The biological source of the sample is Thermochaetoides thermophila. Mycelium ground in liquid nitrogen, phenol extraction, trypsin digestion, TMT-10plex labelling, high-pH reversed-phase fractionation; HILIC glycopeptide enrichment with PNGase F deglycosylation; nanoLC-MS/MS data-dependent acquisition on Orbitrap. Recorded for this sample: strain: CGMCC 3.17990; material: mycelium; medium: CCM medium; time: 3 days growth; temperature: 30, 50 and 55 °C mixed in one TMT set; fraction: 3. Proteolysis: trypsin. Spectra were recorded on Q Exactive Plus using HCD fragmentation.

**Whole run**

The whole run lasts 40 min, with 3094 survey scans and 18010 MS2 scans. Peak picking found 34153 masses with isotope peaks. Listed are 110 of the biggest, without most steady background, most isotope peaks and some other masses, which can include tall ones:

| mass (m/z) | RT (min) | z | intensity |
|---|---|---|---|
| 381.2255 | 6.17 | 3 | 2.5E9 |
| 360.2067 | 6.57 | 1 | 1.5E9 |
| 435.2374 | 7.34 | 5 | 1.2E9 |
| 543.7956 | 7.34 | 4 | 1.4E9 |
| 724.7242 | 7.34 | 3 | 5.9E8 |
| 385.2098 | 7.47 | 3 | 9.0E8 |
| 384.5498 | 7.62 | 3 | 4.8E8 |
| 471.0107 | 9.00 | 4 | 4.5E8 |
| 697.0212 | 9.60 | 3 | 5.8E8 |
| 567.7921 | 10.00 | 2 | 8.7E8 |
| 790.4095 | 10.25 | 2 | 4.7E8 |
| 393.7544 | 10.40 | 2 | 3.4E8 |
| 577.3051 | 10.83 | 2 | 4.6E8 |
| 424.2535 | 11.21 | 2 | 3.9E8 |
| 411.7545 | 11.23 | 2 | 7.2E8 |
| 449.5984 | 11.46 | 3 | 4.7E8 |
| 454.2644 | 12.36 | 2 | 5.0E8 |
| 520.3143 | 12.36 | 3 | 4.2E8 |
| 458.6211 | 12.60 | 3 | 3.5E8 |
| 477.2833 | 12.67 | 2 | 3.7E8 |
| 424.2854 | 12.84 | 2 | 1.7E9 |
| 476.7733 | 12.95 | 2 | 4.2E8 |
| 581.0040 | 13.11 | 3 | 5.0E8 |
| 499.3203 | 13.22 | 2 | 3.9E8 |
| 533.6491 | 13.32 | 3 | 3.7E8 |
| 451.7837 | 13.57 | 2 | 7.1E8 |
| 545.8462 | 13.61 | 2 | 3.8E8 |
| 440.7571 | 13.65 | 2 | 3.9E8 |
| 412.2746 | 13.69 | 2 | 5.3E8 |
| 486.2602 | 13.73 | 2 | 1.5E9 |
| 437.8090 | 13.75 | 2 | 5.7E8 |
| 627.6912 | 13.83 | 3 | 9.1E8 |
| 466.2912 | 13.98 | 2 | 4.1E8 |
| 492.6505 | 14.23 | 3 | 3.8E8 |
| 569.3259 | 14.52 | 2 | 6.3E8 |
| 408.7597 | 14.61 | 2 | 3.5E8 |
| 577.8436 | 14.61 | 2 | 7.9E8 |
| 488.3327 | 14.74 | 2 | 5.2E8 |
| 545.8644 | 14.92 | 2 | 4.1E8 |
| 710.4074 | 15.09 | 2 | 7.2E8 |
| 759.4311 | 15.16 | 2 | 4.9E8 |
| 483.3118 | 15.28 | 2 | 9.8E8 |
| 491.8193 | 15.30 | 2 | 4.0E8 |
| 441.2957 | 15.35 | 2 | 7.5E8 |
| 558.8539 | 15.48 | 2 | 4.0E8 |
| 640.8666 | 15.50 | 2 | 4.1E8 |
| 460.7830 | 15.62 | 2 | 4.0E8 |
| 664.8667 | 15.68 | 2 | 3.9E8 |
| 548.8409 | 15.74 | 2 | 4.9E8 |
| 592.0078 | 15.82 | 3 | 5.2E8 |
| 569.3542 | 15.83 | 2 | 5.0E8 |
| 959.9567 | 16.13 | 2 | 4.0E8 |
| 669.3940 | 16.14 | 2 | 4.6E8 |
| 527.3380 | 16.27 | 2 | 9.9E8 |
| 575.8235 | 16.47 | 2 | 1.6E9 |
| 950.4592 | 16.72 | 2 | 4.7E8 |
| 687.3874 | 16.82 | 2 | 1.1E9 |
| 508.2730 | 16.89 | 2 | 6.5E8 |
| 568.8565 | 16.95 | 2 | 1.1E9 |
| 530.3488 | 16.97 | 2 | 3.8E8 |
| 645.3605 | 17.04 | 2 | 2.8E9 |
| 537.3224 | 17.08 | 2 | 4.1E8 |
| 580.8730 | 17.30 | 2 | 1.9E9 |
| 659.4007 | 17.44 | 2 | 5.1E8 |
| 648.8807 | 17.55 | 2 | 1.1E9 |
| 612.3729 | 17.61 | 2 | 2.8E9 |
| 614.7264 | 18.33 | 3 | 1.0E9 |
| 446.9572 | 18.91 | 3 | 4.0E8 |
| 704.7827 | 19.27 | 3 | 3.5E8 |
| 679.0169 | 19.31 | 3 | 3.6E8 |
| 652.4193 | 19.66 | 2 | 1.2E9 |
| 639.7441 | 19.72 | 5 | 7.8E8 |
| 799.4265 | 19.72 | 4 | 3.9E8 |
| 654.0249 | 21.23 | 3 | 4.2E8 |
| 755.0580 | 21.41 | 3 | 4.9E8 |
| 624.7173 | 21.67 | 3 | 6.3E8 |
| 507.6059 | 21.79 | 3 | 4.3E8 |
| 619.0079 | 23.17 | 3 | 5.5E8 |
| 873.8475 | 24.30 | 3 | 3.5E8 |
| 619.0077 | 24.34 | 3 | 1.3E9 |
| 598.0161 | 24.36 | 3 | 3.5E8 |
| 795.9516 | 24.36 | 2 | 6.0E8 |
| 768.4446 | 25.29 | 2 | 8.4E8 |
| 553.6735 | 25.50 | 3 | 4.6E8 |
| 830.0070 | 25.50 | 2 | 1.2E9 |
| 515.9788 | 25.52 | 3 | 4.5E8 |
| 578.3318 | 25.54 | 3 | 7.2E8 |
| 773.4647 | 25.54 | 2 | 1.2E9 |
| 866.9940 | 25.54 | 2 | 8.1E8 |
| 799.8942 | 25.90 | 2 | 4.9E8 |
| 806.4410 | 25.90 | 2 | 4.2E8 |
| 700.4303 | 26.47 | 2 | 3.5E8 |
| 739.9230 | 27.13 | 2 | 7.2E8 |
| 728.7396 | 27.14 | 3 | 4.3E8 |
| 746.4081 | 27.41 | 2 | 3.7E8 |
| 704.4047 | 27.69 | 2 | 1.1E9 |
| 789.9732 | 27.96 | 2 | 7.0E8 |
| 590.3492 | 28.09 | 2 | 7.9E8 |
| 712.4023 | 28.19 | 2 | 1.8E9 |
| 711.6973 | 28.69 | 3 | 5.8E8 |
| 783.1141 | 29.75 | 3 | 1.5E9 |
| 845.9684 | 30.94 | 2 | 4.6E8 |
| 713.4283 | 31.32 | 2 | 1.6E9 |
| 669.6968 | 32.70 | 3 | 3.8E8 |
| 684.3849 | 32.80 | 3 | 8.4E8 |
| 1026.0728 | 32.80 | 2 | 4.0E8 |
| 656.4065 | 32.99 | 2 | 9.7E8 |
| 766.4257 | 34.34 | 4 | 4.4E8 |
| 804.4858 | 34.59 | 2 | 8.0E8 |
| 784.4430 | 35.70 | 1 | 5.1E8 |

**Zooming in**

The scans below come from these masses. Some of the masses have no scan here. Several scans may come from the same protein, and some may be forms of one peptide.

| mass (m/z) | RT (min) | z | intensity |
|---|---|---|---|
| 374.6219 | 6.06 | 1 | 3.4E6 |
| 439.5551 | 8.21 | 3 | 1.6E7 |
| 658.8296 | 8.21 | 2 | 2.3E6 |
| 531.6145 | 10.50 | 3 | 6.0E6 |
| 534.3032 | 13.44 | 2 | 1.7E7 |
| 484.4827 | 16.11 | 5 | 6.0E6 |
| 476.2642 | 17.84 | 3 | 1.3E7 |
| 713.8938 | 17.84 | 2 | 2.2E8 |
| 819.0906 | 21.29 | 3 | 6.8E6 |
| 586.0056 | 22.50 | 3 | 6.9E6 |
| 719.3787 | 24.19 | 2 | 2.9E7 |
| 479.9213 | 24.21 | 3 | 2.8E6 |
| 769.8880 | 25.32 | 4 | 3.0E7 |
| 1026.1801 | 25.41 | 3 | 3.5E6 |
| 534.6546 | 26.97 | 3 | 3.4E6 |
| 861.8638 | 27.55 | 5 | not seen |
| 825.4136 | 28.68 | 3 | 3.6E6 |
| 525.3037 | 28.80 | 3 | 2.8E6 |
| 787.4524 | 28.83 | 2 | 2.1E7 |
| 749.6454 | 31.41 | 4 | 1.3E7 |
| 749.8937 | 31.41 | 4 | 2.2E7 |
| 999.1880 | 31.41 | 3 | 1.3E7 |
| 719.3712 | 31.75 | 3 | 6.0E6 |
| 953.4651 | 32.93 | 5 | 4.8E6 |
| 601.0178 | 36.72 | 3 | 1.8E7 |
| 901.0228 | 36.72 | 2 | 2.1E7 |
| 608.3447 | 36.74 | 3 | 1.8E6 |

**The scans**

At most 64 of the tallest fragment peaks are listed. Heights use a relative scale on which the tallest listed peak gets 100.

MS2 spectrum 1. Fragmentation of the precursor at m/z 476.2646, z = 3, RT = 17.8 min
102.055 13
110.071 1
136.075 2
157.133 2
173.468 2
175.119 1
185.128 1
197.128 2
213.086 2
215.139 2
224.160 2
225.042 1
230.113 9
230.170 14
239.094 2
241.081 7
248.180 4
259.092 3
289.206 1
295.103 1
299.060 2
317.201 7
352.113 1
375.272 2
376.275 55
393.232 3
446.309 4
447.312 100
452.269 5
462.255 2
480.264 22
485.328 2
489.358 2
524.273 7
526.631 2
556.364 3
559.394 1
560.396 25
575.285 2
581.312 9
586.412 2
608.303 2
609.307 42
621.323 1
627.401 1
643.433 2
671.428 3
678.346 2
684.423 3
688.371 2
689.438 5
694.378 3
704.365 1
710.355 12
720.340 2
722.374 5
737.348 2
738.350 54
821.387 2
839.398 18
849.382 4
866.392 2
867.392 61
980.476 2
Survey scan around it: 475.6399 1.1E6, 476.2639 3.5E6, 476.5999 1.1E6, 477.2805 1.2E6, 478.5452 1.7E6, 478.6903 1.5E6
Peaks accounted for: y1 = 376.275, y2 = 447.312, y2²⁺ = 224.160, y3 = 560.396, y4 = 689.438, b1 = 317.201, b2 = 480.264, b3 = 609.307, b4 = 738.350, b5 = 867.392, b6 = 980.476, y4-H2O = 671.428, b2-H2O = 462.255, b4-H2O = 720.340, b5-H2O = 849.382, a1 = 289.206, a2 = 452.269, a3 = 581.312, a4 = 710.355, a5 = 839.398, int(LA-CO) = 157.133, int(LA) = 185.128, int(EE-H2O) = 241.081, int(EE) = 259.092, imm(E) = 102.055, imm(Y) = 136.075, whole tag = 230.170
Best candidate: [+229.1629]-SYEEELAK[+229.1629] [99%]
Source protein: Maltose/maltodextrin-binding periplasmic protein (malE, P0AEX9, Escherichia coli)
Probably co-isolated: [+229.1629]-AIAAAGPGPIK[+229.1629] (3+), giving b3 = 485.328, y2 = 489.358, b4 = 556.364, y3 = 586.412, b5 = 627.401, y4 = 643.433, b6 = 684.423

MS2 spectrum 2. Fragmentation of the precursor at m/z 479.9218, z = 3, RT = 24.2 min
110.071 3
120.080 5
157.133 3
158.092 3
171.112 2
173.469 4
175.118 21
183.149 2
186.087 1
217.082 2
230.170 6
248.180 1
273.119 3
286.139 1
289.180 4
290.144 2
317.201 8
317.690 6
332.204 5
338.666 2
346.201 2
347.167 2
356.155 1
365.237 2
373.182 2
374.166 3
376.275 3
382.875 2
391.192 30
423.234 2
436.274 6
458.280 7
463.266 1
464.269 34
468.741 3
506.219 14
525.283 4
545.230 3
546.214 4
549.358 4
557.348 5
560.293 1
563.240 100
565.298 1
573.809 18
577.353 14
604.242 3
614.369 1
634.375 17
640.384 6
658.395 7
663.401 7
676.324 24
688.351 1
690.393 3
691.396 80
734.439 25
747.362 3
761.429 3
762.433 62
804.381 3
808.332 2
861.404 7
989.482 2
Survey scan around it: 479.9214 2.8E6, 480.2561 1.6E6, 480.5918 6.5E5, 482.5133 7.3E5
Peaks accounted for: y1 = 175.118, y2 = 290.144, y3 = 391.192, y4 = 506.219, y5 = 563.240, y6 = 676.324, y6²⁺ = 338.666, y7 = 747.362, y8 = 804.381, y9 = 861.404, b1 = 317.201, b2 = 464.269, b3 = 577.353, b4 = 634.375, b5 = 691.396, b6 = 762.433, y1-NH3 = 158.092, y2-NH3 = 273.119, y3-H2O = 373.182, y3-NH3 = 374.166, y5-H2O = 545.230, y5-NH3 = 546.214, a2 = 436.274, a3 = 549.358, a5 = 663.401, a6 = 734.439, int(LG) = 171.112, int(GGA) = 186.087, int(DT) = 217.082, int(LGD) = 286.139, imm(F) = 120.080, whole tag = 230.170
Best candidate: [+229.1629]-SFLGGALGDTDR [99%]
Source protein: ATP-dependent RNA helicase (CTHT_0033080, G0S5I5, Chaetomium thermophilum)

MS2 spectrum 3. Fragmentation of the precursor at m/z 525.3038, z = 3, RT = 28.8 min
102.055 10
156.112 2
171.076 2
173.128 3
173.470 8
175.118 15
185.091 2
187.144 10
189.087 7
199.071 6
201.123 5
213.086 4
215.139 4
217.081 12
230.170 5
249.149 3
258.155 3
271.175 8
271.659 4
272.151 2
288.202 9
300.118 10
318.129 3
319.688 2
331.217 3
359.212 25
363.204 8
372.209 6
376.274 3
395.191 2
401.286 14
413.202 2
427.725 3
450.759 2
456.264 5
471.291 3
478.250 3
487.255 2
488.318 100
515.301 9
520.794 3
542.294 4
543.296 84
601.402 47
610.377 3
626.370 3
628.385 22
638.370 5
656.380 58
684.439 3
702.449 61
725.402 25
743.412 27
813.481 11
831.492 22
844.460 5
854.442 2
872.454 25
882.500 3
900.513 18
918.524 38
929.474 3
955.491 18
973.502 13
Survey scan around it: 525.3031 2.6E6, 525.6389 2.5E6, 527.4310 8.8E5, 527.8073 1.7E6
Peaks accounted for: y1 = 175.118, y2 = 288.202, y3 = 401.286, y4 = 488.318, y5 = 601.402, y6 = 702.449, y7 = 831.492, y8 = 918.524, b1 = 359.212, b2 = 456.264, b3 = 543.296, b4 = 656.380, b5 = 743.412, b6 = 872.454, b7 = 973.502, y2-NH3 = 271.175, y4-NH3 = 471.291, y6-H2O = 684.439, y7-H2O = 813.481, y8-H2O = 900.513, y8-H2O²⁺ = 450.759, b4-H2O = 638.370, b5-H2O = 725.402, b6-H2O = 854.442, b7-H2O = 955.491, a1 = 331.217, a3 = 515.301, a4 = 628.385, a6 = 844.460, int(SI-CO) = 173.128, int(PS) = 185.091, int(TI-CO) = 187.144, int(SE-CO) = 189.087, int(SE-H2O) = 199.071, int(SI) = 201.123, int(TI) = 215.139, int(SE) = 217.081, int(SET-H2O) = 300.118, int(SET) = 318.129, imm(E) = 102.055, whole tag = 230.170
Best candidate: [+229.1629]-EPSISETISILR [99%]
Source protein: Putative heat shock protein (CTHT_0022720, G0S4G4, Chaetomium thermophilum)

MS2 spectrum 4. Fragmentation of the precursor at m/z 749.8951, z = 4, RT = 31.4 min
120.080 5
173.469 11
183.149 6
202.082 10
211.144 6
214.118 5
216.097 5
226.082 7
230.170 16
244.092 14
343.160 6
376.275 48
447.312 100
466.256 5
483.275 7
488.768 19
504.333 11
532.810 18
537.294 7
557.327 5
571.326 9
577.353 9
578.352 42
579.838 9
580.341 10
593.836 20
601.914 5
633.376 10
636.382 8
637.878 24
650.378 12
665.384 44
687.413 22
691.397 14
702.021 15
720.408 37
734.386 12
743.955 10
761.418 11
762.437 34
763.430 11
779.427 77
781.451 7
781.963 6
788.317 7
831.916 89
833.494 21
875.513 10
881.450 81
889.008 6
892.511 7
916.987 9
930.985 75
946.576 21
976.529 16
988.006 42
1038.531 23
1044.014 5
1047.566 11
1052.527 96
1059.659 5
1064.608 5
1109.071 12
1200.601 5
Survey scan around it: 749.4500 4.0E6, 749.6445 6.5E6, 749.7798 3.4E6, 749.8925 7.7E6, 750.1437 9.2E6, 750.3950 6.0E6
Peaks accounted for: y1 = 376.275, y2 = 447.312, y3 = 578.352, y4 = 665.384, y5 = 779.427, y6 = 892.511, b3 = 577.353, b5 = 691.397, b6 = 762.437, b7 = 875.513, b9 = 1047.566, b14²⁺ = 831.916, b15²⁺ = 881.450, b16²⁺ = 930.985, b17²⁺ = 988.006, b18²⁺ = 1052.527, b19²⁺ = 1109.071, y5-H2O = 761.418, b18-NH3²⁺ = 1044.014, b21-H2O²⁺ = 1200.601, int(NS) = 202.082, int(VN) = 214.118, int(QD-CO) = 216.097, int(QD) = 244.092, int(QDV) = 343.160, imm(F) = 120.080, whole tag = 230.170
Best candidate: [+229.1629]-SFLGGALGDTDRQDVVNEINSMAK[+229.1629] as its M+1 isotope [99%]
Source protein: ATP-dependent RNA helicase (CTHT_0033080, G0S5I5, Chaetomium thermophilum)

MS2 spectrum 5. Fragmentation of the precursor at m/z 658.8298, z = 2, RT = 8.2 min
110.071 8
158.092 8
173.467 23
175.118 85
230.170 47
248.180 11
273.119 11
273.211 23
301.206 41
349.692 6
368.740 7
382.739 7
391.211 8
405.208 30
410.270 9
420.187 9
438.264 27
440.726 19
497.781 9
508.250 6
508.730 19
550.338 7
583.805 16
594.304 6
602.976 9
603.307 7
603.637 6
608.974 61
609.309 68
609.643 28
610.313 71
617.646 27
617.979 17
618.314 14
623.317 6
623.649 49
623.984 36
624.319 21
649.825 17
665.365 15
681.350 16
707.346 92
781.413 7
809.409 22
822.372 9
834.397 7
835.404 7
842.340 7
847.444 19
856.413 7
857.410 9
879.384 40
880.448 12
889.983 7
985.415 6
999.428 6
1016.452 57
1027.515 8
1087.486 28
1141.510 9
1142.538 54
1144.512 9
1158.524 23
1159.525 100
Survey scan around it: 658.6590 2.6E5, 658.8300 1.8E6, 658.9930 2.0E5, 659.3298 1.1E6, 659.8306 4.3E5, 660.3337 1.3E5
Peaks accounted for: y1 = 175.118, y4 = 508.250, y6 = 707.346, y7 = 822.372, y9 = 1016.452, y9²⁺ = 508.730, b1 = 301.206, b2 = 438.264, b4 = 610.313, b5 = 681.350, b6 = 809.409, b6²⁺ = 405.208, b7 = 880.448, b7²⁺ = 440.726, b8 = 1027.515, b9 = 1142.538, y1-NH3 = 158.092, y2-NH3 = 273.119, y3-NH3 = 420.187, y9-NH3 = 999.428, a1 = 273.211, a2 = 410.270, a6 = 781.413, precursor-H2O²⁺ = 649.825, imm(H) = 110.071, whole tag = 230.170
Best candidate: [+229.1629]-AHGDAQAFDR [99%]
Source protein: Putative heat shock protein (CTHT_0022720, G0S4G4, Chaetomium thermophilum)

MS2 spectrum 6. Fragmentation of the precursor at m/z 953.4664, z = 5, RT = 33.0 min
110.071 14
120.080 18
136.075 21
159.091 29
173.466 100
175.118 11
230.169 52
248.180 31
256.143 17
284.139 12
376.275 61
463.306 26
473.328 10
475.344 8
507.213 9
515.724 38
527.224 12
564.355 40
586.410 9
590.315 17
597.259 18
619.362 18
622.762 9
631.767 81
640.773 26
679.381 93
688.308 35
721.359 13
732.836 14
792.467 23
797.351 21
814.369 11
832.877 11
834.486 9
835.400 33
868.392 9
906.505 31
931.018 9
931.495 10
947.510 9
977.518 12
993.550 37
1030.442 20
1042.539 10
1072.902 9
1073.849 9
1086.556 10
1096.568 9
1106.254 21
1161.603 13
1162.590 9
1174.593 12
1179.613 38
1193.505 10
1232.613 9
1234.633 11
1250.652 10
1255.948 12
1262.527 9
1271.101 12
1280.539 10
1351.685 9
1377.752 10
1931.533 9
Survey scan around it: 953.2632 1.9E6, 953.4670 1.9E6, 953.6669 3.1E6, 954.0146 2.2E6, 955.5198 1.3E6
Peaks accounted for: y1 = 376.275, y2 = 463.306, y3 = 564.355, y4 = 679.381, y5 = 792.467, y6 = 906.505, y7 = 993.550, y8 = 1179.613, y8²⁺ = 590.315, y9 = 1250.652, y28³⁺ = 1161.603, b5 = 814.369, b7 = 1030.442, b7²⁺ = 515.724, b8 = 1193.505, b8²⁺ = 597.259, b9 = 1280.539, b9²⁺ = 640.773, b11²⁺ = 732.836, b12²⁺ = 797.351, b13²⁺ = 832.877, b14²⁺ = 868.392, b19²⁺ = 1271.101, y8-NH3 = 1162.590, b7-NH3²⁺ = 507.213, b9-H2O = 1262.527, b9-H2O²⁺ = 631.767, b10-H2O²⁺ = 688.308, int(PW-CO) = 256.143, int(PW) = 284.139, imm(H) = 110.071, imm(F) = 120.080, imm(Y) = 136.075, imm(W) = 159.091, whole tag = 230.169
Best candidate: [+229.1629]-HM[+15.9949]NADTDYSIAEAAFN[+0.9840]K[+229.1629]GETAMTINGPWAWSNIDTSK[+229.1629] as its M+1 isotope [55%] or [+229.1629]-HM[+15.9949]NADTDYSIAEAAFNK[+229.1629]GETAMTIN[+0.9840]GPWAWSNIDTSK[+229.1629] as its M+1 isotope [25%] or [+229.1629]-HM[+15.9949]NADTDYSIAEAAFNK[+229.1629]GETAMTINGPWAWSNIDTSK[+229.1629] as its M+2 isotope [10%]
The 1 Da shift has two readings: isotope or deamidation.
Source protein: Maltose/maltodextrin-binding periplasmic protein (malE, P0AEX9, Escherichia coli)

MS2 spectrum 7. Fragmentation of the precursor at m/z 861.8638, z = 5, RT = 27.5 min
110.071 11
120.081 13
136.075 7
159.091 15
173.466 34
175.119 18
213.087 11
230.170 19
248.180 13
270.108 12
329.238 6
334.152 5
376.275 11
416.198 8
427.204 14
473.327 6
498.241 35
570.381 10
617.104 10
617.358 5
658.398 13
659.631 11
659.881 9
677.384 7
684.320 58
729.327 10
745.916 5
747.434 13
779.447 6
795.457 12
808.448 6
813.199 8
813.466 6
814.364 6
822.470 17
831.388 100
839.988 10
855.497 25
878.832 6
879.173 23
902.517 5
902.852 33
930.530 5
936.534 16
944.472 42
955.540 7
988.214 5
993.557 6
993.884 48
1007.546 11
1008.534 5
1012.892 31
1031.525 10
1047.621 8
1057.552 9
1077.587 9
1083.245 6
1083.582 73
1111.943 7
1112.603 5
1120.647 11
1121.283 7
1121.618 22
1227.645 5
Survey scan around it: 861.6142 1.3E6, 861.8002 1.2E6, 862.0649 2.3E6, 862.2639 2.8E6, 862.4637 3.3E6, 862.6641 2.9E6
Peaks accounted for: y1 = 175.119, y3 = 427.204, y4 = 498.241, y5 = 684.320, y6 = 831.388, y6²⁺ = 416.198, y7 = 944.472, y8 = 1057.552, b1 = 329.238, b4 = 658.398, b5 = 795.457, b13²⁺ = 1120.647, b13³⁺ = 747.434, b15³⁺ = 822.470, b16³⁺ = 855.497, b17³⁺ = 879.173, b18³⁺ = 902.852, b19³⁺ = 936.534, b20³⁺ = 955.540, b21³⁺ = 993.884, b22³⁺ = 1012.892, b24³⁺ = 1083.582, b25³⁺ = 1121.283, y5-NH3²⁺ = 334.152, y6-NH3 = 814.364, int(PD) = 213.087, int(DGP) = 270.108, imm(H) = 110.071, imm(F) = 120.081, imm(W) = 159.091, whole tag = 230.170, b25³⁺+i = 1121.618
Best candidate: [+229.1629]-VTVEHPDK[+229.1629]LEEK[+229.1629]FPQVAATGDGPDIIFWAHDR [99%]
Source protein: Maltose/maltodextrin-binding periplasmic protein (malE, P0AEX9, Escherichia coli)

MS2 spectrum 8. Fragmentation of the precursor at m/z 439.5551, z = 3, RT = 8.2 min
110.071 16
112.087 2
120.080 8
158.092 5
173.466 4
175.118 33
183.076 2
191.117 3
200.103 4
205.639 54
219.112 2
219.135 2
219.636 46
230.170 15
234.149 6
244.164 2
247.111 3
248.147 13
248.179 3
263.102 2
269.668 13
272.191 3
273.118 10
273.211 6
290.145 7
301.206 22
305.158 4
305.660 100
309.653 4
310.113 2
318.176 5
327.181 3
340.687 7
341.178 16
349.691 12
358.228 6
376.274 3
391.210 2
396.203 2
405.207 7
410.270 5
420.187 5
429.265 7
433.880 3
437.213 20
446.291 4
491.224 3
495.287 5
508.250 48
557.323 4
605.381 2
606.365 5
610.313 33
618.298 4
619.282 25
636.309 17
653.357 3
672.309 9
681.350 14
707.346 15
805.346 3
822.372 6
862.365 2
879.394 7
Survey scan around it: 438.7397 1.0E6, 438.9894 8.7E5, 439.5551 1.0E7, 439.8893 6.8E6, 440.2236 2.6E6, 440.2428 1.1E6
The same neutral mass as scan 5, in a different charge state and at about the same time. Shared peaks include that scan's b1, b4, b5, b6²⁺, y1, y4, y6 and y7.
Peaks accounted for: y1 = 175.118, y2 = 290.145, y3 = 437.213, y3²⁺ = 219.112, y4 = 508.250, y5 = 636.309, y6 = 707.346, y7 = 822.372, y8 = 879.394, b1 = 301.206, b2²⁺ = 219.636, b3 = 495.287, b3²⁺ = 248.147, b4 = 610.313, b4²⁺ = 305.660, b5 = 681.350, b5²⁺ = 341.178, b6²⁺ = 405.207, y1-NH3 = 158.092, y2-NH3 = 273.118, y3-NH3 = 420.187, y4-NH3 = 491.224, y5-H2O = 618.298, y5-NH3 = 619.282, y5-H2O²⁺ = 309.653, y7-NH3 = 805.346, y8-NH3 = 862.365, b6-H2O²⁺ = 396.203, a1 = 273.211, a2 = 410.270, a5 = 653.357, precursor-NH3³⁺ = 433.880, int(AQ) = 200.103, int(FD) = 263.102, int(HGD) = 310.113, imm(H) = 110.071, imm(R-NH3) = 112.087, imm(F) = 120.080, whole tag = 230.170
Best candidate: [+229.1629]-AHGDAQAFDR [99%]
Source protein: Putative heat shock protein (CTHT_0022720, G0S4G4, Chaetomium thermophilum)

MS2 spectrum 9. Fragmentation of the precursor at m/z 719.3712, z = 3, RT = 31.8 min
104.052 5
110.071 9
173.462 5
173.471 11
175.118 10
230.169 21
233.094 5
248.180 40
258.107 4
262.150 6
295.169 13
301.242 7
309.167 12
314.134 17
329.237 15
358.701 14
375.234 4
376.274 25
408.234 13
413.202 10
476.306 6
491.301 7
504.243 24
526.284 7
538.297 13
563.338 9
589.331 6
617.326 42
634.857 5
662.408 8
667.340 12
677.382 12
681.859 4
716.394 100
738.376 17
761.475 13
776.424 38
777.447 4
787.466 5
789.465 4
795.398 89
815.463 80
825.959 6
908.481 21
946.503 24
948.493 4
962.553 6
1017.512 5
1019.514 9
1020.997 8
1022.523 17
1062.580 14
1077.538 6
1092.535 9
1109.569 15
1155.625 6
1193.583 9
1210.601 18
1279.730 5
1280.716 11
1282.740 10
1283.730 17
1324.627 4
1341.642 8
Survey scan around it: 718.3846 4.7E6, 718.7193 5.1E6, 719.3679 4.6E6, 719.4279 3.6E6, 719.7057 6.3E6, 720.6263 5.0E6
Peaks accounted for: y1 = 175.118, y2 = 262.150, y3 = 375.234, y4 = 538.297, y5 = 667.340, y6 = 738.376, y7 = 795.398, y8 = 908.481, y9 = 1022.523, y11 = 1210.601, y12 = 1341.642, b2 = 504.243, b3 = 617.326, b4 = 716.394, b5 = 815.463, b6 = 946.503, y10-NH3 = 1092.535, y11-NH3 = 1193.583, y12-NH3 = 1324.627, a3 = 589.331, a5 = 787.466, int(MT) = 233.094, int(GAE) = 258.107, imm(M) = 104.052, whole tag = 230.169
Best candidate: [+229.1629]-NC[+57.0215]IVVMTSNLGAEYLSR [99%]
Source protein: Putative heat shock protein (CTHT_0022720, G0S4G4, Chaetomium thermophilum)
Probably co-isolated: [+229.1629]-VFSVVWDK[+229.1629] (2+), giving y1 = 376.274, b2 = 476.306, y2 = 491.301, b3 = 563.338, b4 = 662.408, y3 = 677.382, b5 = 761.475, y6 = 962.553, b7 = 1062.580

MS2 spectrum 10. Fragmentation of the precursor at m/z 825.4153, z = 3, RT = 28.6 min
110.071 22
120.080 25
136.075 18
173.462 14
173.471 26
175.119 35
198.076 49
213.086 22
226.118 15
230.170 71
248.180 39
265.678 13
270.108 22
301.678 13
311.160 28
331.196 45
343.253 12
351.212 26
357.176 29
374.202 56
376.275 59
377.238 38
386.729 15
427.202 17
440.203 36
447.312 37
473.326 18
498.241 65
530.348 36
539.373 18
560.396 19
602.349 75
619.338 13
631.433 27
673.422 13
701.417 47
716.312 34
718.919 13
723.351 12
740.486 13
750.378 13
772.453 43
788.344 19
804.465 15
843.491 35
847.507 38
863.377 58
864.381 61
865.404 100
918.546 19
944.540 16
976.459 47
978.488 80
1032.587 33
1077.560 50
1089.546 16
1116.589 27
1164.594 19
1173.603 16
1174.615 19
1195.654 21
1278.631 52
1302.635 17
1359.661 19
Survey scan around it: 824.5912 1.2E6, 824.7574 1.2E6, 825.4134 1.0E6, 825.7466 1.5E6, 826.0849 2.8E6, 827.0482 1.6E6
Compared with scan 7, this peptide measures about 1831.06 Da lighter. The peaks in common include scan 7's y1, y3 and y4.
Peaks accounted for: y1 = 175.119, y3 = 427.202, y4 = 498.241, y5 = 716.312, y6 = 863.377, y7 = 976.459, y8 = 1089.546, b1 = 377.238, b3 = 602.349, b4 = 701.417, b5 = 772.453, b6 = 843.491, b7 = 944.540, b9 = 1116.589, b10 = 1173.603, a4 = 673.422, int(DGP) = 270.108, imm(H) = 110.071, imm(F) = 120.080, whole tag = 230.170, y6+i = 864.381, b10+i = 1174.615
Best candidate: [+229.1629]-FPQVAATGDGPDIIFW[+31.9898]AHDR [90%]
Source protein: Maltose/maltodextrin-binding periplasmic protein (malE, P0AEX9, Escherichia coli)

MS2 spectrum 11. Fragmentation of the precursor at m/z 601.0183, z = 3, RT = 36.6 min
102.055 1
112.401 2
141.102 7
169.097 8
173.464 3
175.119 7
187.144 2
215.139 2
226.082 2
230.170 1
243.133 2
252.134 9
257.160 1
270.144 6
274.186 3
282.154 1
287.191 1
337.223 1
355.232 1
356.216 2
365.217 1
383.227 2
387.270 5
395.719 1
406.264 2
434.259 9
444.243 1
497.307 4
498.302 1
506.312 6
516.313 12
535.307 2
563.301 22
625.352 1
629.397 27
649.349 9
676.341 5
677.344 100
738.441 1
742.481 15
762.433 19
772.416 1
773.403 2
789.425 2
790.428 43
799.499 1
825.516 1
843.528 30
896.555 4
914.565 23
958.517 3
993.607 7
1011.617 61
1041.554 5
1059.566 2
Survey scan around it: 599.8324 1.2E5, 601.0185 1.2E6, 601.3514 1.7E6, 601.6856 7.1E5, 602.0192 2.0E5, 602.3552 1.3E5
Peaks accounted for: y1 = 175.119, y2 = 274.186, y3 = 387.270, y4 = 516.313, y5 = 629.397, y6 = 742.481, y7 = 843.528, y8 = 914.565, y9 = 1011.617, y9²⁺ = 506.312, b1 = 287.191, b2 = 434.259, b3 = 563.301, b4 = 677.344, b5 = 790.428, b7 = 958.517, b8 = 1059.566, y2-NH3 = 257.160, y4-H2O = 498.302, y7-H2O = 825.516, y8-H2O = 896.555, y9-H2O = 993.607, y9-H2O²⁺ = 497.307, b5-H2O = 772.416, b5-NH3 = 773.403, b8-H2O = 1041.554, a2 = 406.264, a3 = 535.307, a4 = 649.349, a5 = 762.433, int(PA-CO) = 141.102, int(PA) = 169.097, int(TL-CO) = 187.144, int(TL) = 215.139, int(LE) = 243.133, int(PAT-H2O) = 252.134, int(PAT) = 270.144, int(LLE) = 356.216, int(LPAT) = 383.227, int(PATLLE) = 625.352, imm(E) = 102.055, whole tag = 230.170
Best candidate: [+229.1629]-GFENLPATLLELVR [99%]
Source protein: ATP-dependent RNA helicase (CTHT_0033080, G0S5I5, Chaetomium thermophilum)

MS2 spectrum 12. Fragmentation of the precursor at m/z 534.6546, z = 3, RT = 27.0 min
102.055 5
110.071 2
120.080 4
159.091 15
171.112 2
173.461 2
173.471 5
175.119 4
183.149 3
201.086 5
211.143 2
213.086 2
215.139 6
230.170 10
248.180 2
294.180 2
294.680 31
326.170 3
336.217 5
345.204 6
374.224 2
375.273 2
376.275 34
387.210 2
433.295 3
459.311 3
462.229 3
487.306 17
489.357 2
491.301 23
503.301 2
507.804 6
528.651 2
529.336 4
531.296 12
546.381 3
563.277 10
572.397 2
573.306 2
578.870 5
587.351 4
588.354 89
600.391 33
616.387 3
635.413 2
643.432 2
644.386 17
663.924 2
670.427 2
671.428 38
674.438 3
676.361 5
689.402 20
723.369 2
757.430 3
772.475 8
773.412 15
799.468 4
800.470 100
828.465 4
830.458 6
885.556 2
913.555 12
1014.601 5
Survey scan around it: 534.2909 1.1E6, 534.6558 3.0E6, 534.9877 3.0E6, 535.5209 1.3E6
Peaks accounted for: y1 = 376.275, y2 = 491.301, y3 = 588.354, y3²⁺ = 294.680, y4 = 689.402, y4²⁺ = 345.204, b2 = 374.224, b3 = 487.306, b4 = 600.391, b5 = 671.428, b6 = 800.470, b7 = 913.555, b8 = 1014.601, a3 = 459.311, a4 = 572.397, a5 = 643.432, a6 = 772.475, a7 = 885.556, precursor-H2O³⁺ = 528.651, int(GL) = 171.112, int(AE) = 201.086, int(PD) = 213.086, int(IT) = 215.139, imm(E) = 102.055, whole tag = 230.170
Best candidate: [+229.1629]-SGLLAEITPDK[+229.1629] [99%]
Source protein: Maltose/maltodextrin-binding periplasmic protein (malE, P0AEX9, Escherichia coli)

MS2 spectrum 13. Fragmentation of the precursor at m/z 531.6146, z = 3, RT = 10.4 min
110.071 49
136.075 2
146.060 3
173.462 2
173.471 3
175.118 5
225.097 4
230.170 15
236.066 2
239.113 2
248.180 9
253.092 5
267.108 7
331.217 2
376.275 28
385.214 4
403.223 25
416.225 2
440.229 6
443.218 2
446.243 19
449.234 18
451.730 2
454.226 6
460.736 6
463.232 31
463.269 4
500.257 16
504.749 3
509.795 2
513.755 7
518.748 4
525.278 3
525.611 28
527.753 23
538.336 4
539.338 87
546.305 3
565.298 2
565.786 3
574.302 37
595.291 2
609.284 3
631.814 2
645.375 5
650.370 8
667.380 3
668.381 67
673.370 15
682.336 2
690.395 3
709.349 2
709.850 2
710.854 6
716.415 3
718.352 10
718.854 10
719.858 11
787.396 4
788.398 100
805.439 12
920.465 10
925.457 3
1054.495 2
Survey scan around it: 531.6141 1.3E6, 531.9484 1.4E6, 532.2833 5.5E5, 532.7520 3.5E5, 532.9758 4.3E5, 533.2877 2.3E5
Peaks accounted for: y1 = 376.275, y2 = 539.338, y3 = 668.381, y4 = 805.439, y4²⁺ = 403.223, y5 = 920.465, y5²⁺ = 460.736, y8²⁺ = 631.814, b1 = 331.217, b2 = 446.243, b3 = 574.302, b4 = 673.370, b5 = 788.398, b6 = 925.457, b6²⁺ = 463.232, b7 = 1054.495, b7²⁺ = 527.753, b8²⁺ = 609.284, y3-H2O = 650.370, y5-H2O²⁺ = 451.730, y7-H2O²⁺ = 565.298, y7-NH3²⁺ = 565.786, b6-H2O²⁺ = 454.226, b7-H2O²⁺ = 518.748, a3 = 546.305, a4 = 645.375, precursor-H2O³⁺ = 525.611, int(DH-CO) = 225.097, int(HE-CO) = 239.113, int(DH) = 253.092, int(HE) = 267.108, imm(H) = 110.071, imm(Y) = 136.075, whole tag = 230.170
Best candidate: [+229.1629]-TDQVDHEYK[+229.1629] [99%]
Source protein: Mitochondrial import inner membrane translocase subunit Tim21 (CTHT_0038810, G0S3T8, Chaetomium thermophilum)

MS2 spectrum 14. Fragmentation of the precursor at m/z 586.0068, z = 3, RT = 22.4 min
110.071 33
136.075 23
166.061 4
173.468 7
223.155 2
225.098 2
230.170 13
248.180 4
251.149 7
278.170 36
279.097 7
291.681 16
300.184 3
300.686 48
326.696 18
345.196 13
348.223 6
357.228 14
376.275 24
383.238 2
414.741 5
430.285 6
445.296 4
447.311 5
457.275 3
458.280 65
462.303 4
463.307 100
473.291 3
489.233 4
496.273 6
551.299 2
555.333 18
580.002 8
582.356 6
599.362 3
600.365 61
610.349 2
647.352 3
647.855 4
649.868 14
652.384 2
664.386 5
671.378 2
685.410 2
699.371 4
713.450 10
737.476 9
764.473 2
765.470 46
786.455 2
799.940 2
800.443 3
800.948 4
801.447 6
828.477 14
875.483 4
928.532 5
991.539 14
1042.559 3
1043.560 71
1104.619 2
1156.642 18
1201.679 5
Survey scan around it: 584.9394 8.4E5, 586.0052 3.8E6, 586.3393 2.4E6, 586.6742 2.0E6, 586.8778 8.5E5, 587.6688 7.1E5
Peaks accounted for: y1 = 376.275, y2 = 463.307, y3 = 600.365, y3²⁺ = 300.686, y4 = 713.450, y4²⁺ = 357.228, y5 = 828.477, y5²⁺ = 414.741, y6 = 991.539, y6²⁺ = 496.273, y7 = 1104.619, y8 = 1201.679, y9²⁺ = 649.868, b1 = 345.196, b2 = 458.280, b3 = 555.333, b4 = 652.384, b5 = 765.470, b6 = 928.532, b7 = 1043.560, b8 = 1156.642, b9²⁺ = 647.352, y2-H2O = 445.296, y2-H2O²⁺ = 223.155, y3-H2O = 582.356, y3-H2O²⁺ = 291.681, y4-H2O²⁺ = 348.223, a2 = 430.285, a5 = 737.476, precursor-H2O³⁺ = 580.002, int(HS) = 225.098, int(IH) = 251.149, int(YD) = 279.097, int(PIYD) = 489.233, int(PPIYDI) = 699.371, imm(H) = 110.071, imm(Y) = 136.075, whole tag = 230.170, b9²⁺+i = 647.855
Best candidate: [+229.1629]-DLPPIYDIHSK[+229.1629] [99%]
Source protein: ATP-dependent RNA helicase (CTHT_0033080, G0S5I5, Chaetomium thermophilum)

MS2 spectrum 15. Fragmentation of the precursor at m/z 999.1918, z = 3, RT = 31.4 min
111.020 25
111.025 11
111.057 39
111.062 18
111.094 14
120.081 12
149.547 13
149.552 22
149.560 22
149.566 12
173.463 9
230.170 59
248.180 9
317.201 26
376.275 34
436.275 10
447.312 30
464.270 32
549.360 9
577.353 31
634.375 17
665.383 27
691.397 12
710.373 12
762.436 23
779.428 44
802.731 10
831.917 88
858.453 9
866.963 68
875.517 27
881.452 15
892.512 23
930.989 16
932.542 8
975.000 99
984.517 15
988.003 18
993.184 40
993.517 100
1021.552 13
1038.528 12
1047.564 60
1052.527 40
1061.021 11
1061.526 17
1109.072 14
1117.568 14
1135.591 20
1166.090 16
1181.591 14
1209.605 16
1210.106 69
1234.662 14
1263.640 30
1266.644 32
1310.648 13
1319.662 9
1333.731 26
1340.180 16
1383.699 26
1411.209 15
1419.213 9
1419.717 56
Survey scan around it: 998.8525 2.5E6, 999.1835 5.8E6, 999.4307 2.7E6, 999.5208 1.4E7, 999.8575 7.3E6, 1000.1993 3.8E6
Against scan 2, the neutral mass is about 1557.81 Da heavier. The peaks in common include that scan's b1, b2, b3, b4, b5 and b6. Moved by the same mass, divided by the ion's charge: that scan's y6²⁺ to 1117.568 (y18²⁺ here).
Peaks accounted for: y1 = 376.275, y2 = 447.312, y4 = 665.383, y5 = 779.428, y6 = 892.512, y7 = 1021.552, y8 = 1135.591, y9 = 1234.662, y10 = 1333.731, y13²⁺ = 866.963, y15²⁺ = 975.000, y17²⁺ = 1061.021, y18²⁺ = 1117.568, y20²⁺ = 1181.591, y21²⁺ = 1210.106, y22²⁺ = 1266.644, y23²⁺ = 1340.180, b1 = 317.201, b2 = 464.270, b3 = 577.353, b4 = 634.375, b5 = 691.397, b6 = 762.436, b7 = 875.517, b8 = 932.542, b9 = 1047.564, b11 = 1263.640, b12²⁺ = 710.373, b14²⁺ = 831.917, b15²⁺ = 881.452, b16²⁺ = 930.989, b17²⁺ = 988.003, b18²⁺ = 1052.527, b19²⁺ = 1109.072, b20²⁺ = 1166.090, b21²⁺ = 1209.605, b23²⁺ = 1310.648, y13-NH3²⁺ = 858.453, a2 = 436.275, a3 = 549.360, precursor-H2O³⁺ = 993.184, precursor-NH3³⁺ = 993.517, imm(F) = 120.081, whole tag = 230.170, y17²⁺+i = 1061.526
Best candidate: [+229.1629]-SFLGGALGDTDRQDVVNEINSMAK[+229.1629] [99%]
Source protein: ATP-dependent RNA helicase (CTHT_0033080, G0S5I5, Chaetomium thermophilum)

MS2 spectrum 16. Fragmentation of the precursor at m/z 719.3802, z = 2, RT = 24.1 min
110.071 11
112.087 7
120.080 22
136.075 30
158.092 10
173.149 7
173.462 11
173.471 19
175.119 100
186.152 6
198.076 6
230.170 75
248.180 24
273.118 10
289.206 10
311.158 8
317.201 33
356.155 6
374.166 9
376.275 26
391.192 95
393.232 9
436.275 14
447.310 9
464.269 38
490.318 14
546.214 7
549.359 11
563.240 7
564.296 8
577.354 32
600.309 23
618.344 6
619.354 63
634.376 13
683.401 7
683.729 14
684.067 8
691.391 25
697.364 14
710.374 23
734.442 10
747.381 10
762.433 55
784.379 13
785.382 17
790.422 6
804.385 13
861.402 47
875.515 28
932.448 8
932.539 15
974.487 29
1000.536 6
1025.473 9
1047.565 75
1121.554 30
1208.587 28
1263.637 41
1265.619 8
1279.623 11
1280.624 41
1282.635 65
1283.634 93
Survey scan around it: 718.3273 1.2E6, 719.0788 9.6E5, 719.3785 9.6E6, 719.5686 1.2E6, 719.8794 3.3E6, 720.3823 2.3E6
Same neutral mass as scan 2, at another charge and at about the same time. Shared peaks include scan 2's b4, b5, b6, y1, y3, y5, y8 and y9.
Peaks accounted for: y1 = 175.119, y3 = 391.192, y5 = 563.240, y8 = 804.385, y9 = 861.402, y10 = 974.487, y11 = 1121.554, b1 = 317.201, b2 = 464.269, b3 = 577.354, b4 = 634.376, b5 = 691.391, b6 = 762.433, b7 = 875.515, b8 = 932.539, b9 = 1047.565, b11 = 1263.637, y1-NH3 = 158.092, y2-NH3 = 273.118, y3-NH3 = 374.166, y5-NH3 = 546.214, a1 = 289.206, a2 = 436.275, a3 = 549.359, a6 = 734.442, precursor-H2O²⁺ = 710.374, imm(R-NH3) = 112.087, imm(F) = 120.080, whole tag = 230.170
Best candidate: [+229.1629]-SFLGGALGDTDR [99%]
Source protein: ATP-dependent RNA helicase (CTHT_0033080, G0S5I5, Chaetomium thermophilum)

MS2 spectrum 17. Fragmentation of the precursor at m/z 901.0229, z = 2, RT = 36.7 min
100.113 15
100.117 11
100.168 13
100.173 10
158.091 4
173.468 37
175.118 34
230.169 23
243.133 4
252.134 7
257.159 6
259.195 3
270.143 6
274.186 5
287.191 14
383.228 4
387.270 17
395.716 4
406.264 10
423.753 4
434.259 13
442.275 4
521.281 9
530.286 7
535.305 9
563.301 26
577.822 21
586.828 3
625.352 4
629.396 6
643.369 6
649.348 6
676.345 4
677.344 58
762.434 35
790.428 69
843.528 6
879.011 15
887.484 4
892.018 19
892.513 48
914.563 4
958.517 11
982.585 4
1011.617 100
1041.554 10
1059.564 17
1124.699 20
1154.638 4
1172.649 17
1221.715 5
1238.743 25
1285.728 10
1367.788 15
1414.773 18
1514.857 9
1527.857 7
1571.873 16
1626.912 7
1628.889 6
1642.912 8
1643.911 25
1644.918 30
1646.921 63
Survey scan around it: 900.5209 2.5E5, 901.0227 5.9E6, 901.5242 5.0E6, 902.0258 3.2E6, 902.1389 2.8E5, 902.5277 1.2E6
Same neutral mass as scan 11, at another charge and at about the same time. Shared peaks include that scan's b8, y1, y2, y3, y5, y7, y8 and y9.
Peaks accounted for: y1 = 175.118, y2 = 274.186, y3 = 387.270, y5 = 629.396, y7 = 843.528, y8 = 914.563, y9 = 1011.617, y10 = 1124.699, y11 = 1238.743, y12 = 1367.788, y13 = 1514.857, b1 = 287.191, b2 = 434.259, b3 = 563.301, b4 = 677.344, b5 = 790.428, b6 = 887.484, b7 = 958.517, b8 = 1059.564, b9 = 1172.649, b10 = 1285.728, b11 = 1414.773, b12 = 1527.857, b13 = 1626.912, y1-NH3 = 158.091, y2-NH3 = 257.159, y11-NH3 = 1221.715, b8-H2O = 1041.554, b9-H2O = 1154.638, a1 = 259.195, a2 = 406.264, a3 = 535.305, a4 = 649.348, a5 = 762.434, precursor-H2O²⁺ = 892.018, precursor-NH3²⁺ = 892.513, int(LE) = 243.133, int(PAT-H2O) = 252.134, int(PAT) = 270.143, int(LPAT) = 383.228, int(PATLLE) = 625.352, whole tag = 230.169
Best candidate: [+229.1629]-GFENLPATLLELVR [99%]
Source protein: ATP-dependent RNA helicase (CTHT_0033080, G0S5I5, Chaetomium thermophilum)

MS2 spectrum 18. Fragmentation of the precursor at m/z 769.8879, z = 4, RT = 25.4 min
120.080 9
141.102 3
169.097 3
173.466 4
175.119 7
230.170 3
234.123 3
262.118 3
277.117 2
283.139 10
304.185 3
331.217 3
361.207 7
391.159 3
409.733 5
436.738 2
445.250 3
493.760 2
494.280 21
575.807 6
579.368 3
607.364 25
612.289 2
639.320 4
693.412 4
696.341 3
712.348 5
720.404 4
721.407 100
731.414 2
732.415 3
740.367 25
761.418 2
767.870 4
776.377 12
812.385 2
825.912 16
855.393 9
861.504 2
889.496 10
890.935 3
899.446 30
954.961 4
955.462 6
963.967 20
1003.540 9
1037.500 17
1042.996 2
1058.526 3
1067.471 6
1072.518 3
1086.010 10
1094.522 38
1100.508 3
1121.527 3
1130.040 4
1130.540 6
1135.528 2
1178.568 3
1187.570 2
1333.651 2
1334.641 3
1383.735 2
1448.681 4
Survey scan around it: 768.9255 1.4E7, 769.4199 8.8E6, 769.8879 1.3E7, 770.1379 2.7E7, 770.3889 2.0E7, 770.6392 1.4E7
Peaks accounted for: y1 = 175.119, y5 = 639.320, y6 = 740.367, y7 = 855.393, y9 = 1067.471, y10²⁺ = 612.289, y12²⁺ = 712.348, y13²⁺ = 776.377, y14²⁺ = 825.912, y15²⁺ = 899.446, y16²⁺ = 963.967, y17²⁺ = 1037.500, y18²⁺ = 1094.522, y19²⁺ = 1130.040, y20²⁺ = 1178.568, b1 = 331.217, b2 = 494.280, b3 = 607.364, b4 = 721.407, b6 = 889.496, b7 = 1003.540, y13-NH3²⁺ = 767.870, y15-NH3²⁺ = 890.935, y16-H2O²⁺ = 954.961, y16-NH3²⁺ = 955.462, y18-NH3²⁺ = 1086.010, y19-NH3²⁺ = 1121.527, a3 = 579.368, a4 = 693.412, a6 = 861.504, int(PA-CO) = 141.102, int(PA) = 169.097, int(NF-CO) = 234.123, int(NF) = 262.118, int(FE) = 277.117, int(NPA) = 283.139, int(NFE) = 391.159, imm(F) = 120.080, whole tag = 230.170, y19²⁺+i = 1130.540
Best candidate: [+229.1629]-TYINPANFEFVQTVRPDDTPTHER [99%]
Source protein: ATP-dependent RNA helicase (CTHT_0033080, G0S5I5, Chaetomium thermophilum)

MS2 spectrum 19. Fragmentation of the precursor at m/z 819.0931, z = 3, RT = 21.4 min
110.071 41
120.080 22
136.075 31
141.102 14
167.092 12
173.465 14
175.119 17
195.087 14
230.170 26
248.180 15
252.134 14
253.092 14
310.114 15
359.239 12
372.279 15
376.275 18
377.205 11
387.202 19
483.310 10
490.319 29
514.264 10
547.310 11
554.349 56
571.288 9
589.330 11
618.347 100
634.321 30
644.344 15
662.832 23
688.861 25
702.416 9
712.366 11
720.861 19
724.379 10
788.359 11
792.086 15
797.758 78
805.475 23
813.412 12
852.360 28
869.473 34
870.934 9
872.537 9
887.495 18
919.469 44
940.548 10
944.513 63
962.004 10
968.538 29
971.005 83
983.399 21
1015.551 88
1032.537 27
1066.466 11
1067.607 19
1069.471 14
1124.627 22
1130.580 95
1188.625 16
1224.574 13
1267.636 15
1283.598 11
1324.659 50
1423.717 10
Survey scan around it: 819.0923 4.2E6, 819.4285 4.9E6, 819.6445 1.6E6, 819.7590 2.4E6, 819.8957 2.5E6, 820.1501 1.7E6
Peaks accounted for: y1 = 175.119, y3 = 359.239, y5 = 589.330, y6 = 702.416, y8 = 887.495, y9 = 944.513, y10 = 1015.551, y11 = 1130.580, y12 = 1267.636, y12²⁺ = 634.321, y13 = 1324.659, y13²⁺ = 662.832, y14 = 1423.717, y14²⁺ = 712.366, y17²⁺ = 870.934, y18²⁺ = 919.469, b1 = 377.205, b3 = 547.310, b4 = 618.347, b7 = 869.473, b8 = 1032.537, b10 = 1188.625, b12²⁺ = 720.861, b3-CH4SO = 483.310, b4-CH4SO = 554.349, b7-CH4SO = 805.475, b8-CH4SO = 968.538, b9-CH4SO = 1067.607, b10-CH4SO = 1124.627, precursor-CH4SO³⁺ = 797.758, int(GH-CO) = 167.092, int(GH) = 195.087, int(PPG) = 252.134, int(HD) = 253.092, int(GHD) = 310.114, int(PPGYV) = 514.264, int(PPGYVG) = 571.288, imm(H) = 110.071, imm(Y) = 136.075, whole tag = 230.170
Best candidate: [+229.1629]-M[+15.9949]IGAPPGYVGHDAGGQLTEALR [99%]
Source protein: Putative heat shock protein (CTHT_0022720, G0S4G4, Chaetomium thermophilum)

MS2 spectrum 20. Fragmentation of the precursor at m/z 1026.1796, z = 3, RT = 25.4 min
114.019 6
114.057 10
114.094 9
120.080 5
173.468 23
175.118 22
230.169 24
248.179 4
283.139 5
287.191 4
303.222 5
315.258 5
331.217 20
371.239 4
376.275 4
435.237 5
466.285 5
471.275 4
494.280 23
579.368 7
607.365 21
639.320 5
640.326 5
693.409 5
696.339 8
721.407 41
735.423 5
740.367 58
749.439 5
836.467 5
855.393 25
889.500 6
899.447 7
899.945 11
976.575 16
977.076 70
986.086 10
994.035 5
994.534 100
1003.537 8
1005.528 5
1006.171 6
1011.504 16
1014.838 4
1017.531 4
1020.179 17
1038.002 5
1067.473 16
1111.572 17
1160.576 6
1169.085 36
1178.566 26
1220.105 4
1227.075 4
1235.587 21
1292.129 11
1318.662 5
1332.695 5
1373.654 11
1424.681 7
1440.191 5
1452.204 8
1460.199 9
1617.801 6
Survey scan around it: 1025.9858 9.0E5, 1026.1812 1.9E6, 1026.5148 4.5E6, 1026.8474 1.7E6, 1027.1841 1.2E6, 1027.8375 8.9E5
The same neutral mass as scan 18, at another charge and at about the same time. The peaks in common include that scan's b7, y1, y5, y6, y7, y9, y15²⁺ and y20²⁺.
Peaks accounted for: y1 = 175.118, y5 = 639.320, y6 = 740.367, y7 = 855.393, y9 = 1067.473, y15²⁺ = 899.447, y20²⁺ = 1178.566, y21²⁺ = 1235.587, y22²⁺ = 1292.129, y23²⁺ = 1373.654, b1 = 331.217, b2 = 494.280, b3 = 607.365, b4 = 721.407, b6 = 889.500, b7 = 1003.537, b15²⁺ = 1005.528, b17²⁺ = 1111.572, b18²⁺ = 1169.085, b21²⁺ = 1318.662, y21-NH3²⁺ = 1227.075, b18-NH3²⁺ = 1160.576, a1 = 303.222, a2 = 466.285, a3 = 579.368, a4 = 693.409, precursor-H2O³⁺ = 1020.179, int(NPA) = 283.139, imm(F) = 120.080, whole tag = 230.169, y15²⁺+i = 899.945
Best candidate: [+229.1629]-TYINPANFEFVQTVRPDDTPTHER [99%]
Source protein: ATP-dependent RNA helicase (CTHT_0033080, G0S5I5, Chaetomium thermophilum)

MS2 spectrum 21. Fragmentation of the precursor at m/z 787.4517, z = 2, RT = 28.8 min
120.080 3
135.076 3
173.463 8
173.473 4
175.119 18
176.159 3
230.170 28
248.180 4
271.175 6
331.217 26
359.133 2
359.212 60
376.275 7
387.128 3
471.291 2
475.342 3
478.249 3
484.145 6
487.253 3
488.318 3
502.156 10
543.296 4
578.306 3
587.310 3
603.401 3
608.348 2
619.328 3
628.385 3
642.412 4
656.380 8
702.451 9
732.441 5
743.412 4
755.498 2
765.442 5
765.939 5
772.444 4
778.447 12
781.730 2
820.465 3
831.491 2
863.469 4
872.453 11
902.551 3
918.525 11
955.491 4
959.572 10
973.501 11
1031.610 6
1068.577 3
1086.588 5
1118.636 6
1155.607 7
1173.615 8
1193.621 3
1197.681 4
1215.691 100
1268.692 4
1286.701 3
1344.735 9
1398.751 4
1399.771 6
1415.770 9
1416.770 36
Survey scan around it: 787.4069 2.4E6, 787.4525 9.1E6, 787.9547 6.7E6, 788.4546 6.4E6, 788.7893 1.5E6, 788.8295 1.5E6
Same neutral mass as scan 3, at another charge and at about the same time. Recurring here: that scan's b5, b6, b7, y1, y4, y6, y7 and y8.
Peaks accounted for: y1 = 175.119, y4 = 488.318, y6 = 702.451, y7 = 831.491, y8 = 918.525, y9 = 1031.610, y10 = 1118.636, y11 = 1215.691, y11²⁺ = 608.348, b1 = 359.212, b3 = 543.296, b4 = 656.380, b5 = 743.412, b6 = 872.453, b7 = 973.501, b8 = 1086.588, b9 = 1173.615, b10 = 1286.701, y2-NH3 = 271.175, y4-NH3 = 471.291, y11-H2O = 1197.681, b7-H2O = 955.491, b8-H2O = 1068.577, b9-H2O = 1155.607, b10-H2O = 1268.692, a1 = 331.217, a4 = 628.385, precursor-H2O²⁺ = 778.447, whole tag = 230.170
Best candidate: [+229.1629]-EPSISETISILR [99%]
Source protein: Putative heat shock protein (CTHT_0022720, G0S4G4, Chaetomium thermophilum)

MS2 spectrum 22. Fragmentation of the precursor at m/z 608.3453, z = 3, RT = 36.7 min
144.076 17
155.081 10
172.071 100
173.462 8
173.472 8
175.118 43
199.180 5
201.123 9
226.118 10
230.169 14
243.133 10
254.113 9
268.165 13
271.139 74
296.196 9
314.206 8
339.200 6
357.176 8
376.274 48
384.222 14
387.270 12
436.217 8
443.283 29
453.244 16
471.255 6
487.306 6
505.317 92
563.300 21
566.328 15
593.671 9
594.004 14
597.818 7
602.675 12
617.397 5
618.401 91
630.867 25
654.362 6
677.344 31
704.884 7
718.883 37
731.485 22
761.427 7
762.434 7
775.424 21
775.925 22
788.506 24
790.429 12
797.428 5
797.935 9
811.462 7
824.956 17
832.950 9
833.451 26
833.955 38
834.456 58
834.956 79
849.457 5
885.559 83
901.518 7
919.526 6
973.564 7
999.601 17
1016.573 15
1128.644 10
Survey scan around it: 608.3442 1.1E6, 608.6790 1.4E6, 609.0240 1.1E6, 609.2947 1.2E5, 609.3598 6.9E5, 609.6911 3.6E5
Peaks accounted for: y1 = 175.118, y3 = 387.270, y11²⁺ = 630.867, b3 = 563.300, b4 = 677.344, b5 = 790.429, y8-NH3 = 919.526, y9-NH3 = 1016.573, a5 = 762.434, precursor-NH3³⁺ = 602.675, whole tag = 230.169
Best candidate: [+229.1629]-GFENLPATLLELVR plus a sodium ion in place of a proton (+21.982 Da), site not determined [40%]
Source protein: ATP-dependent RNA helicase (CTHT_0033080, G0S5I5, Chaetomium thermophilum), if the peptide is right

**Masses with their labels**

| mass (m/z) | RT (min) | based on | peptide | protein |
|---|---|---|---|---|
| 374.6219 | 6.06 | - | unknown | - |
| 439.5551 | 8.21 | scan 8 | [+229.1629]-AHGDAQAFDR | Putative heat shock protein (G0S4G4) |
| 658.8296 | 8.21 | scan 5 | [+229.1629]-AHGDAQAFDR | Putative heat shock protein (G0S4G4) |
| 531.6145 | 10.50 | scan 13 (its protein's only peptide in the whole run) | [+229.1629]-TDQVDHEYK[+229.1629] | Mitochondrial import inner membrane translocase subunit Tim21 (G0S3T8) (rests on one peptide) |
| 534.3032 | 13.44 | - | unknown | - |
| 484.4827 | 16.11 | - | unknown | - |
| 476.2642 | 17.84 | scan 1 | [+229.1629]-SYEEELAK[+229.1629] | malE |
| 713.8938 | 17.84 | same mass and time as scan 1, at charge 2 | [+229.1629]-SYEEELAK[+229.1629] | malE |
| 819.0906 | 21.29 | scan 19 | [+229.1629]-M[+15.9949]IGAPPGYVGHDAGGQLTEALR | Putative heat shock protein (G0S4G4) |
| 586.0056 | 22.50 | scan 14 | [+229.1629]-DLPPIYDIHSK[+229.1629] | ATP-dependent RNA helicase (G0S5I5) |
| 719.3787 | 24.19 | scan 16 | [+229.1629]-SFLGGALGDTDR | ATP-dependent RNA helicase (G0S5I5) |
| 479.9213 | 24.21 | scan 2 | [+229.1629]-SFLGGALGDTDR | ATP-dependent RNA helicase (G0S5I5) |
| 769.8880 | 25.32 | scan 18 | [+229.1629]-TYINPANFEFVQTVRPDDTPTHER | ATP-dependent RNA helicase (G0S5I5) |
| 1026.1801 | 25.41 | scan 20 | [+229.1629]-TYINPANFEFVQTVRPDDTPTHER | ATP-dependent RNA helicase (G0S5I5) |
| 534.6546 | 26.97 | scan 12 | [+229.1629]-SGLLAEITPDK[+229.1629] | malE |
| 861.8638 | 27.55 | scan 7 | [+229.1629]-VTVEHPDK[+229.1629]LEEK[+229.1629]FPQVAATGDGPDIIFWAHDR | malE |
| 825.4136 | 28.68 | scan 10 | [+229.1629]-FPQVAATGDGPDIIFW[+31.9898]AHDR | malE |
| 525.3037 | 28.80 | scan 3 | [+229.1629]-EPSISETISILR | Putative heat shock protein (G0S4G4) |
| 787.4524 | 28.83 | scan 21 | [+229.1629]-EPSISETISILR | Putative heat shock protein (G0S4G4) |
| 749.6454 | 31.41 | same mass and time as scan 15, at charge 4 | [+229.1629]-SFLGGALGDTDRQDVVNEINSMAK[+229.1629] | ATP-dependent RNA helicase (G0S5I5) |
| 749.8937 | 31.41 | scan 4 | [+229.1629]-SFLGGALGDTDRQDVVNEINSMAK[+229.1629] as its M+1 isotope | ATP-dependent RNA helicase (G0S5I5) |
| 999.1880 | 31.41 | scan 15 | [+229.1629]-SFLGGALGDTDRQDVVNEINSMAK[+229.1629] | ATP-dependent RNA helicase (G0S5I5) |
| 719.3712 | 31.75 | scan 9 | [+229.1629]-NC[+57.0215]IVVMTSNLGAEYLSR | Putative heat shock protein (G0S4G4) |
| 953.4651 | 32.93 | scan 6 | [+229.1629]-HM[+15.9949]NADTDYSIAEAAFN[+0.9840]K[+229.1629]GETAMTINGPWAWSNIDTSK[+229.1629] as its M+1 isotope (uncertain) | malE |
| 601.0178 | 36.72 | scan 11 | [+229.1629]-GFENLPATLLELVR | ATP-dependent RNA helicase (G0S5I5) |
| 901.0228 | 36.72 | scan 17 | [+229.1629]-GFENLPATLLELVR | ATP-dependent RNA helicase (G0S5I5) |
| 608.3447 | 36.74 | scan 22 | [+229.1629]-GFENLPATLLELVR + a sodium ion in place of a proton (+21.982 Da) (site open) (only a guess) | ATP-dependent RNA helicase (G0S5I5), if the peptide is right |

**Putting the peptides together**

- Scans 1, 6, 7, 10 and 12: 5 peptides of Maltose/maltodextrin-binding periplasmic protein (malE, P0AEX9, Escherichia coli). These scans cover residues 61-92, 99-109, 229-265 and 332-339 of its 396 residues.
- Scans 2, 4, 11, 14, 15, 16, 17, 18 and 20: 5 peptides of ATP-dependent RNA helicase (CTHT_0033080, G0S5I5, Chaetomium thermophilum). These scans cover residues 291-314, 324-337, 380-390 and 524-547 of its 632 residues. Scan 22 may belong here too.
- Scans 3, 5, 8, 9, 19 and 21: 4 peptides of Putative heat shock protein (CTHT_0022720, G0S4G4, Chaetomium thermophilum). These scans cover residues 68-77, 358-369, 675-696 and 740-756 of its 926 residues.